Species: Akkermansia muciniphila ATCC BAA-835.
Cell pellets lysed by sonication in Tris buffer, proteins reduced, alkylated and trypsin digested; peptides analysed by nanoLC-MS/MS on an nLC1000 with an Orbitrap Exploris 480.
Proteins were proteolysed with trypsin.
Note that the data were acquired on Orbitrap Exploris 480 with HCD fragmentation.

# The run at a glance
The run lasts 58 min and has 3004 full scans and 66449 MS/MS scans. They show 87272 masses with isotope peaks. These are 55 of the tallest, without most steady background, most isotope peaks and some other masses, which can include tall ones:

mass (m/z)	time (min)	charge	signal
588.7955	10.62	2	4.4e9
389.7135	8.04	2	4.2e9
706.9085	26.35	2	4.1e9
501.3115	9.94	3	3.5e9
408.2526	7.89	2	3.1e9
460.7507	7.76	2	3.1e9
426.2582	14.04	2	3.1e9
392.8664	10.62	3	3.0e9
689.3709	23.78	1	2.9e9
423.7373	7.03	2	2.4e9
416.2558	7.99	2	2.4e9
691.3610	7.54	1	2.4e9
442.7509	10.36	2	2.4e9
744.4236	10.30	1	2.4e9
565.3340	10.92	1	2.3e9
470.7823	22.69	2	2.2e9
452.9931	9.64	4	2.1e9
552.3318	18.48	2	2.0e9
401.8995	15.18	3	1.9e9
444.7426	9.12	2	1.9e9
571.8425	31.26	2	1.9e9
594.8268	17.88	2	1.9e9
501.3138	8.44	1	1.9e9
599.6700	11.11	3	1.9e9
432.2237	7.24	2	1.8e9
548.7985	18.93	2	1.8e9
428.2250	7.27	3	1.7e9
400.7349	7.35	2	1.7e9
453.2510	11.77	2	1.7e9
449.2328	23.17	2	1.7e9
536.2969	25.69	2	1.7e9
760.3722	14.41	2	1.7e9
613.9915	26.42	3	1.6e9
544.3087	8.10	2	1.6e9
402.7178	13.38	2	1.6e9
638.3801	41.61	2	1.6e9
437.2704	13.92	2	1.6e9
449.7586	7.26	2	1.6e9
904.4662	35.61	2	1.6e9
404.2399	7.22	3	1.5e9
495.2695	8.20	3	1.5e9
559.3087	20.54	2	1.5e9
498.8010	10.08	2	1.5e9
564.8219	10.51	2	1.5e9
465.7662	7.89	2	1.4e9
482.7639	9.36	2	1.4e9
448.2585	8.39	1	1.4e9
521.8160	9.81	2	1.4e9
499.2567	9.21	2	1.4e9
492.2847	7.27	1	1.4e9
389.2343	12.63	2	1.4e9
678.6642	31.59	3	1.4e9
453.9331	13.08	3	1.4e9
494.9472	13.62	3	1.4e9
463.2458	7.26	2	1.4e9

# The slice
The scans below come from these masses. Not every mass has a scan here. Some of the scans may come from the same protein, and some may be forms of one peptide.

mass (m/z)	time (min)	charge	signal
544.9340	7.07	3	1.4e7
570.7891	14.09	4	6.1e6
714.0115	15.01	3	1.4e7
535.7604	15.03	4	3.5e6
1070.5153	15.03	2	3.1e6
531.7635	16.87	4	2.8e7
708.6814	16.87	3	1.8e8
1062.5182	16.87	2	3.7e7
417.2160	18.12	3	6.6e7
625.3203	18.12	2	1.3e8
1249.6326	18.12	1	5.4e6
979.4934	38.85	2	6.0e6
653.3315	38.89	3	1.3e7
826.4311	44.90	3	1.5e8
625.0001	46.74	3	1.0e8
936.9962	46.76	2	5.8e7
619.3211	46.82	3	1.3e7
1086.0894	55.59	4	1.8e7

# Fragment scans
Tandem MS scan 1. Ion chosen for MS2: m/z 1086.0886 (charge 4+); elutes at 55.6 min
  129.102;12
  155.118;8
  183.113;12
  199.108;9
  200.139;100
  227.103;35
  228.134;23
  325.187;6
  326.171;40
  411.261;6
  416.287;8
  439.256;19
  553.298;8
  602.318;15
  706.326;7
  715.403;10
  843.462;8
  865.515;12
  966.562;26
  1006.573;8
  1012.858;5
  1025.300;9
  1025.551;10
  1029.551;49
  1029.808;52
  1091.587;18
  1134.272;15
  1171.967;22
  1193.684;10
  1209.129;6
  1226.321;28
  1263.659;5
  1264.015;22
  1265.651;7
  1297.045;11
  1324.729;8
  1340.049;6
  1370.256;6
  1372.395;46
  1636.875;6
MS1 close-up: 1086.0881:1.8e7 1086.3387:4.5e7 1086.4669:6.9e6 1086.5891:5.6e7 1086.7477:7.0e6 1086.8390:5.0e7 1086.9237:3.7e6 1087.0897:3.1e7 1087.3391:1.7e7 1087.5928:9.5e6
Assignments: y4 at 416.287, y8 at 865.515, y9 at 966.562, y11 at 1193.684, y12 at 1324.729, b2 at 228.134, b3 at 325.187, b5 at 553.298, b22++ at 1265.651, y1-H2O at 129.102, a2 at 200.139, internal PEV at 326.171, internal LPEV at 439.256, internal PEVLY at 602.318, internal PEVLYL at 715.403
ID: NLPEVLYLQGEAYLKQNELDKALINFMNITGTYKGLVK, 60%
Source protein: Tetratricopeptide TPR_2 repeat protein (Amuc_0544, B2UP12), if the peptide is right

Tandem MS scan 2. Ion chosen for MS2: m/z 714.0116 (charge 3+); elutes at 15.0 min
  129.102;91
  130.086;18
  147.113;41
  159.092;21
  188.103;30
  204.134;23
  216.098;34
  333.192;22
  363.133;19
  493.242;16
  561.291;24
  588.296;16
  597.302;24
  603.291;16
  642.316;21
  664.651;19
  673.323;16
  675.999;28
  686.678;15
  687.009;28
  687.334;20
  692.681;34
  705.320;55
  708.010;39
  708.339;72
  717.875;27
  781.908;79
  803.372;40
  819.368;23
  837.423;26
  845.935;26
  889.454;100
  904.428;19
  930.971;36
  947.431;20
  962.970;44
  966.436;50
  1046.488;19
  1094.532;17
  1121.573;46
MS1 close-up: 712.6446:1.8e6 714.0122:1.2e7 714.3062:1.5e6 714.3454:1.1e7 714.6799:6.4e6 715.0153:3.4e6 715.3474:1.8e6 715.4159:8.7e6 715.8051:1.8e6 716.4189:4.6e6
Assignments: y1 at 147.113, y2 at 333.192, y9 at 1121.573, y9++ at 561.291, y12++ at 717.875, y14++ at 781.908, y15++ at 845.935, y16++ at 889.454, y17++ at 962.970, y17+++ at 642.316, y18+++ at 675.999, b2 at 216.098, b3 at 363.133, b15++ at 819.368, b17++ at 904.428, y1-H2O at 129.102, y1-NH3 at 130.086, y15-NH3++ at 837.423, y17-CH4SO++ at 930.971, a2 at 188.103, prec-CH4SO+++ at 692.681, prec-H2O+++ at 708.010, prec-NH3+++ at 708.339, imm. W at 159.092
ID: NTM(ox)SQGAGKQPSDRYVAWK, 99%
Source protein: Tetratricopeptide TPR_2 repeat protein (Amuc_0544, B2UP12)

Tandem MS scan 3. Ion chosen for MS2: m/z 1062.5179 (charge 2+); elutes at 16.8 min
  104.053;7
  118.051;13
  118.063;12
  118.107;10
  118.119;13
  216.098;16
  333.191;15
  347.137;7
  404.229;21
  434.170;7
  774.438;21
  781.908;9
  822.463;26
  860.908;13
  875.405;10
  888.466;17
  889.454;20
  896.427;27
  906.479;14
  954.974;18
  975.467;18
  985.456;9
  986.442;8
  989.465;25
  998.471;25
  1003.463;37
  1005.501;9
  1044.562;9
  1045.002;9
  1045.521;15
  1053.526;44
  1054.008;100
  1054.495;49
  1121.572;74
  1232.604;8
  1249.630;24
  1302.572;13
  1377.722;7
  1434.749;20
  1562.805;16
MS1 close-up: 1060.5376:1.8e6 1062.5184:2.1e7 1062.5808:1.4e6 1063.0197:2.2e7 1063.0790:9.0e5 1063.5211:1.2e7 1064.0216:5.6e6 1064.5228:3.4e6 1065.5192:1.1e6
Against scan 2, the neutral mass is about 15.99 Da lighter. The peaks in common include that scan's b2, y2, y9, y14++ and y16++. Shifted by that mass, divided by the ion's charge: scan 2's b3 to 347.137, b17++ to 896.427, y17++ to 954.974.
Assignments: y2 at 333.191, y3 at 404.229, y6 at 822.463, y9 at 1121.572, y10 at 1249.630, y11 at 1377.722, y12 at 1434.749, y14 at 1562.805, y14++ at 781.908, y16++ at 889.454, y17++ at 954.974, y18++ at 1005.501, b2 at 216.098, b3 at 347.137, b4 at 434.170, b9 at 875.405, b10 at 1003.463, b13 at 1302.572, b16++ at 860.908, b17++ at 896.427, b18++ at 989.465, y10-NH3 at 1232.604, b10-H2O at 985.456, b10-NH3 at 986.442, a10 at 975.467, prec-NH3++ at 1054.008, imm. M at 104.053
ID: NTMSQGAGKQPSDRYVAWK, 99%
Source protein: Tetratricopeptide TPR_2 repeat protein (Amuc_0544, B2UP12)

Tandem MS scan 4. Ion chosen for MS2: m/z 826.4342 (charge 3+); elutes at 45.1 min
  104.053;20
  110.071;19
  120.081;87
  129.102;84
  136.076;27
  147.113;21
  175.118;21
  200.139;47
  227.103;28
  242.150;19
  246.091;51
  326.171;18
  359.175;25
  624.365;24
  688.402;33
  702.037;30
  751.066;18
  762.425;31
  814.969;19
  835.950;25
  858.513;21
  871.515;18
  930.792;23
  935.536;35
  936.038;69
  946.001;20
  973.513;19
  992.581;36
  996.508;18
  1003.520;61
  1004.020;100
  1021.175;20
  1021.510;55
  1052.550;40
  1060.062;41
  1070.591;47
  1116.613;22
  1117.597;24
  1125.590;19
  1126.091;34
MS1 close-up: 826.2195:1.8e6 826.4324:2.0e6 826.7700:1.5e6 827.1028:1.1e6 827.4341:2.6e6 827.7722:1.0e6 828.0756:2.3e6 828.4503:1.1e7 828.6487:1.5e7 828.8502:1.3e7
Assignments: y1 at 147.113, y19++ at 1125.590, b9 at 1070.591, y1-H2O at 129.102, y17-H2O++ at 1003.520, y17-NH3++ at 1004.020, a2 at 200.139, internal PEV at 326.171, imm. Y at 136.076, y19++ 13C at 1126.091
ID: NLPEVLYLQGEAYLKQNELDK, 60%
Source protein: Tetratricopeptide TPR_2 repeat protein (Amuc_0544, B2UP12), if the peptide is right

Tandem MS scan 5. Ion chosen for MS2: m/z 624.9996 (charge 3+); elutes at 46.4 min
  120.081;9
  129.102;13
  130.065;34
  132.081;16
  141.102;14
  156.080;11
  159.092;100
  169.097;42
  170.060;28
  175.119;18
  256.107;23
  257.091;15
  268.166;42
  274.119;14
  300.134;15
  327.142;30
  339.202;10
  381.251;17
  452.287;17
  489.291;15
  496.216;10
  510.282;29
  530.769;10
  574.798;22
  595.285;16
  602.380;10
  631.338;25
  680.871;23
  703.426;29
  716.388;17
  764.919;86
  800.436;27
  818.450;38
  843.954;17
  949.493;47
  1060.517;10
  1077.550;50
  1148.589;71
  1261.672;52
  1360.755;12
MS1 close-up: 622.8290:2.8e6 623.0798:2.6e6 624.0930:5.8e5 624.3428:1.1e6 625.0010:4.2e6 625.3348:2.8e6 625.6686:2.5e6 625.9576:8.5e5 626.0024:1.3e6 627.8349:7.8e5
Assignments: y1 at 175.119, y3 at 489.291, y4 at 602.380, y5 at 703.426, y6 at 818.450, y7 at 949.493, y8 at 1077.550, y9 at 1148.589, y9++ at 574.798, y10 at 1261.672, y10++ at 631.338, y11++ at 680.871, y12++ at 716.388, y13++ at 764.919, y13+++ at 510.282, y14++ at 800.436, y15++ at 843.954, b2 at 274.119, y8-NH3 at 1060.517, y8-NH3++ at 530.769, b2-H2O at 256.107, b3-H2O at 327.142, internal AP-CO at 141.102, internal AP at 169.097, internal PAV at 268.166, internal APAV at 339.202, internal PAVL at 381.251, internal PAVLA at 452.287, imm. W at 159.092
ID: WSAPAVLAQMDTLWKR, 99%
Source protein: Tetratricopeptide TPR_2 repeat protein (Amuc_0544, B2UP12)

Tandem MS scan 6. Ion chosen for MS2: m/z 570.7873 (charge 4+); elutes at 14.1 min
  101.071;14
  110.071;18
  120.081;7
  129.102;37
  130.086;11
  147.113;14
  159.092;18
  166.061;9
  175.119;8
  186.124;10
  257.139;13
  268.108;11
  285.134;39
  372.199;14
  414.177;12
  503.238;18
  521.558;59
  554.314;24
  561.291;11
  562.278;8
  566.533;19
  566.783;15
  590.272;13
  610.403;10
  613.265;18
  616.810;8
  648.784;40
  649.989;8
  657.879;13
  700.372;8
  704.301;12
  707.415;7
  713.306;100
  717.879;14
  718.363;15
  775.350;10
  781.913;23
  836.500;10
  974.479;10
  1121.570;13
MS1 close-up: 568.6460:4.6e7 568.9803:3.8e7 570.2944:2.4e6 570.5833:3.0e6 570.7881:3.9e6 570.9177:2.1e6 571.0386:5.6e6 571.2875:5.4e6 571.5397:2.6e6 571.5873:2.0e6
Compared with scan 3, the neutral mass is about 156.10 Da heavier. Recurring here: scan 3's y9 and y14++. Shifted by that mass, divided by the ion's charge: scan 3's b2 to 372.199 (b3 here), b3 to 503.238 (b4 here), b4 to 590.272 (b5 here), b17++ to 974.479 (b18++ here).
Assignments: y1 at 147.113, y9 at 1121.570, y9++ at 561.291, y12++ at 717.879, y14++ at 781.913, b3 at 372.199, b4 at 503.238, b5 at 590.272, b7 at 775.350, b18++ at 974.479, b18+++ at 649.989, y1-H2O at 129.102, y1-NH3 at 130.086, y10-NH3++ at 616.810, a5 at 562.278, prec-NH3++++ at 566.533, imm. Q at 101.071, imm. W at 159.092, prec-NH3++++ 13C at 566.783
ID: RNTMSQGAGKQPSDRYVAWK, 90%
Source protein: Tetratricopeptide TPR_2 repeat protein (Amuc_0544, B2UP12)

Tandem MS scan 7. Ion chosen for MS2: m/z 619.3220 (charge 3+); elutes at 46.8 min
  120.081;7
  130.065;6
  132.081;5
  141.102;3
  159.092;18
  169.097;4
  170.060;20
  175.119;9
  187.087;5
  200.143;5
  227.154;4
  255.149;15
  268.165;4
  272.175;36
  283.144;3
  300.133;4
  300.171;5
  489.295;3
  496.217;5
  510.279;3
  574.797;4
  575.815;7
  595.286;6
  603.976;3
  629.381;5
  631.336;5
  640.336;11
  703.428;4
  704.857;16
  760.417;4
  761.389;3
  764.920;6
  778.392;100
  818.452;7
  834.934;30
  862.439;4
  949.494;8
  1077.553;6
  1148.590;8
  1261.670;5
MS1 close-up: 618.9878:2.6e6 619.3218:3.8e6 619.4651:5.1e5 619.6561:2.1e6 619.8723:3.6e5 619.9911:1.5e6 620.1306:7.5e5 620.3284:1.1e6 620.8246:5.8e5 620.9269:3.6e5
Assignments: no ion series assigned
ID: none found

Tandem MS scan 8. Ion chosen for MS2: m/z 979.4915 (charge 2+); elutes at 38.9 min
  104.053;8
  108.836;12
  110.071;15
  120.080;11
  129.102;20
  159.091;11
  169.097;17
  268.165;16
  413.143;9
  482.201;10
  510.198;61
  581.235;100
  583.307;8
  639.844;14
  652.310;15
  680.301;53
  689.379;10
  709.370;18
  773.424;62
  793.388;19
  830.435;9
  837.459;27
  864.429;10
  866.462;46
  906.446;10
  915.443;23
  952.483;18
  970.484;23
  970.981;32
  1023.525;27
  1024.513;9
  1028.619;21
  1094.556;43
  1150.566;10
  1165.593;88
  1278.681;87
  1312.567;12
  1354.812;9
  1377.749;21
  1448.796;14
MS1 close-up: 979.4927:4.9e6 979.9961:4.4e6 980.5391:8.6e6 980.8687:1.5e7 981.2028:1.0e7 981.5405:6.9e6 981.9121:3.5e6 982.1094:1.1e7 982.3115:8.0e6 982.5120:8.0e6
Assignments: y5 at 709.370, y6 at 837.459, y7 at 952.483, y8 at 1023.525, y9 at 1094.556, y10 at 1165.593, y10++ at 583.307, y11 at 1278.681, y11++ at 639.844, y12 at 1377.749, y12++ at 689.379, y13 at 1448.796, y14++ at 773.424, y15++ at 866.462, b3 at 413.143, b4 at 510.198, b5 at 581.235, b6 at 680.301, b7 at 793.388, b8 at 864.429, b16++ at 906.446, y1-H2O at 129.102, a4 at 482.201, a6 at 652.310, prec-H2O++ at 970.484, prec-NH3++ at 970.981, internal PA at 169.097, internal PAV at 268.165, imm. W at 159.091
ID: (pyro)-QDWPAVIAAADKYRENK, 99%
Source protein: Tetratricopeptide TPR_2 repeat protein (Amuc_0544, B2UP12)

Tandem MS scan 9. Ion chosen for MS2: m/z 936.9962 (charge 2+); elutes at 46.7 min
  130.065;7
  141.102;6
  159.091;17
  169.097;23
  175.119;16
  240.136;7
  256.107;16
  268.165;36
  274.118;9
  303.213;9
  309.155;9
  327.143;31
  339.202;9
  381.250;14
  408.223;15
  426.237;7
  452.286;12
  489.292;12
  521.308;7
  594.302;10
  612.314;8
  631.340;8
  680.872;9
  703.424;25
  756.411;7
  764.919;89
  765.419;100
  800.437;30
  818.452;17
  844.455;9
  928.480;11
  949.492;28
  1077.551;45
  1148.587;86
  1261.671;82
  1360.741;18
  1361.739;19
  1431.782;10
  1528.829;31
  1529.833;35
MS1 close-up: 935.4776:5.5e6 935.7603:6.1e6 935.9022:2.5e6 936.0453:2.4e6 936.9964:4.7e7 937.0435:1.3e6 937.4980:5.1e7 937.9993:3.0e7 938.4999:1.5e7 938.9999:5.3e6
Same neutral mass as scan 5, in a different charge state and at about the same time. Shared peaks include that scan's y7, y8, y9, y10, y10++, y11++, y13++ and y14++.
Assignments: y1 at 175.119, y2 at 303.213, y3 at 489.292, y5 at 703.424, y6 at 818.452, y7 at 949.492, y8 at 1077.551, y9 at 1148.587, y10 at 1261.671, y10++ at 631.340, y11 at 1360.741, y11++ at 680.872, y12 at 1431.782, y13 at 1528.829, y13++ at 764.919, y14++ at 800.437, b2 at 274.118, b6 at 612.314, y13-NH3++ at 756.411, b2-H2O at 256.107, b3-H2O at 327.143, b6-H2O at 594.302, prec-NH3++ at 928.480, internal AP-CO at 141.102, internal AP at 169.097, internal APA at 240.136, internal PAV at 268.165, internal APAV at 339.202, internal PAVL at 381.250, internal PAVLA at 452.286, imm. W at 159.091, y13++ 13C at 765.419, y11 13C at 1361.739, y13 13C at 1529.833
ID: WSAPAVLAQMDTLWKR, 99%
Source protein: Tetratricopeptide TPR_2 repeat protein (Amuc_0544, B2UP12)

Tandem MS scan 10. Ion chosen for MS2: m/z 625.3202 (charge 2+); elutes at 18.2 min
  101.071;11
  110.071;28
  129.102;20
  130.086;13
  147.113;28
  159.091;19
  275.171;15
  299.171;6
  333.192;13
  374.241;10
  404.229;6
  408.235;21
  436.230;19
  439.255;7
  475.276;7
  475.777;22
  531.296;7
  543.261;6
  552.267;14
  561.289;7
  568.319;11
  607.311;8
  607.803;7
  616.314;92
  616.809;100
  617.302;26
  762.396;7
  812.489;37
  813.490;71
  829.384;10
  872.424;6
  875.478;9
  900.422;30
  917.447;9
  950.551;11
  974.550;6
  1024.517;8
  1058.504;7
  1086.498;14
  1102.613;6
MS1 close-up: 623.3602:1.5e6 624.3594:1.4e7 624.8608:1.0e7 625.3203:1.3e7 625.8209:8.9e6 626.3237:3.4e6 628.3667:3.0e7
Relative to scan 3, the neutral mass is about 874.40 Da lighter. The peaks in common include scan 3's y2 and y3. Moved by the same mass, divided by the ion's charge: scan 3's b18++ to 552.267 (b9++ here).
Assignments: y1 at 147.113, y2 at 333.192, y3 at 404.229, y8 at 1024.517, y9++ at 561.289, b8 at 917.447, b9++ at 552.267, y1-H2O at 129.102, y1-NH3 at 130.086, b7-NH3 at 829.384, b8-NH3 at 900.422, b9-NH3 at 1086.498, b9-H2O++ at 543.261, a1 at 101.071, prec-H2O++ at 616.314, prec-NH3++ at 616.809, imm. W at 159.091
ID: QPSDRYVAWK, 99%
Source protein: Tetratricopeptide TPR_2 repeat protein (Amuc_0544, B2UP12)

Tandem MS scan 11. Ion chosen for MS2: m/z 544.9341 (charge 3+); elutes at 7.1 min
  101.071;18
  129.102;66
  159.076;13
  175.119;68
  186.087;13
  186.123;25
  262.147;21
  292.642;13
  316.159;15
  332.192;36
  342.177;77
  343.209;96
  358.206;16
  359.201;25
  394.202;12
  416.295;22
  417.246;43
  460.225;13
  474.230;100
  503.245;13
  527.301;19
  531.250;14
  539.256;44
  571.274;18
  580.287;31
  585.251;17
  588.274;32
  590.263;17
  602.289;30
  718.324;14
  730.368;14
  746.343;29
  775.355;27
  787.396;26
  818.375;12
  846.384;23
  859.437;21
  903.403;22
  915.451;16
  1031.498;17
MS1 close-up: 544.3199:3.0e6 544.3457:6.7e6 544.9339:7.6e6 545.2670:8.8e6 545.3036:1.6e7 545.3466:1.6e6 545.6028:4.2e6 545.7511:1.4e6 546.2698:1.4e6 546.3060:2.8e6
Relative to scan 6, the neutral mass is about 647.34 Da lighter. The peaks in common include scan 6's b4, b5 and b7. Moved by the same mass, divided by the ion's charge: that scan's y9 to 474.230 (y4 here), y12++ to 394.202 (y7++ here).
Assignments: y1 at 175.119, y4 at 474.230, y5 at 602.289, y6 at 730.368, y7 at 787.396, y7++ at 394.202, y9 at 915.451, b4 at 503.245, b5 at 590.263, b6 at 718.324, b7 at 775.355, b8 at 846.384, b9 at 903.403, b10 at 1031.498, b11++ at 580.287, y5-NH3 at 585.251, y5-H2O++ at 292.642, b11-H2O++ at 571.274, prec-NH3+++ at 539.256, internal QG at 186.087, internal GK at 186.123, imm. Q at 101.071
ID: RNTMSQGAGKQPSDR, 99%
Source protein: Tetratricopeptide TPR_2 repeat protein (Amuc_0544, B2UP12)

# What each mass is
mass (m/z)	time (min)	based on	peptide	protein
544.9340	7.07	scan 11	RNTMSQGAGKQPSDR	Tetratricopeptide TPR_2 repeat protein (B2UP12)
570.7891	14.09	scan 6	RNTMSQGAGKQPSDRYVAWK	Tetratricopeptide TPR_2 repeat protein (B2UP12)
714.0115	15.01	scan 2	NTM(ox)SQGAGKQPSDRYVAWK	Tetratricopeptide TPR_2 repeat protein (B2UP12)
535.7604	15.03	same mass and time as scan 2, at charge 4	NTM(ox)SQGAGKQPSDRYVAWK	Tetratricopeptide TPR_2 repeat protein (B2UP12)
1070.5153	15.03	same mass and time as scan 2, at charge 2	NTM(ox)SQGAGKQPSDRYVAWK	Tetratricopeptide TPR_2 repeat protein (B2UP12)
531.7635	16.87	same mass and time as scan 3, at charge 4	NTMSQGAGKQPSDRYVAWK	Tetratricopeptide TPR_2 repeat protein (B2UP12)
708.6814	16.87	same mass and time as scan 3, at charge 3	NTMSQGAGKQPSDRYVAWK	Tetratricopeptide TPR_2 repeat protein (B2UP12)
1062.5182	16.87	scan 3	NTMSQGAGKQPSDRYVAWK	Tetratricopeptide TPR_2 repeat protein (B2UP12)
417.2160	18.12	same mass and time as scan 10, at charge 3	QPSDRYVAWK	Tetratricopeptide TPR_2 repeat protein (B2UP12)
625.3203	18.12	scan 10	QPSDRYVAWK	Tetratricopeptide TPR_2 repeat protein (B2UP12)
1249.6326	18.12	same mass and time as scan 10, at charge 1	QPSDRYVAWK	Tetratricopeptide TPR_2 repeat protein (B2UP12)
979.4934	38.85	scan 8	(pyro)-QDWPAVIAAADKYRENK	Tetratricopeptide TPR_2 repeat protein (B2UP12)
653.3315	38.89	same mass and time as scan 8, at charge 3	(pyro)-QDWPAVIAAADKYRENK	Tetratricopeptide TPR_2 repeat protein (B2UP12)
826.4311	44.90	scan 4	NLPEVLYLQGEAYLKQNELDK (uncertain)	Tetratricopeptide TPR_2 repeat protein (B2UP12), if the peptide is right
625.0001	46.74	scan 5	WSAPAVLAQMDTLWKR	Tetratricopeptide TPR_2 repeat protein (B2UP12)
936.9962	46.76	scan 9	WSAPAVLAQMDTLWKR	Tetratricopeptide TPR_2 repeat protein (B2UP12)
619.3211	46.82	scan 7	unknown	-
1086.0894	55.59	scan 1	NLPEVLYLQGEAYLKQNELDKALINFMNITGTYKGLVK (uncertain)	Tetratricopeptide TPR_2 repeat protein (B2UP12), if the peptide is right

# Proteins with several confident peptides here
- Scans 2, 3, 5, 6, 8, 9, 10 and 11: 6 peptides of Tetratricopeptide TPR_2 repeat protein (Amuc_0544, B2UP12). These scans cover residues 921-937 and 980-1014 of its 1077 residues. Scans 1 and 4 may belong here too.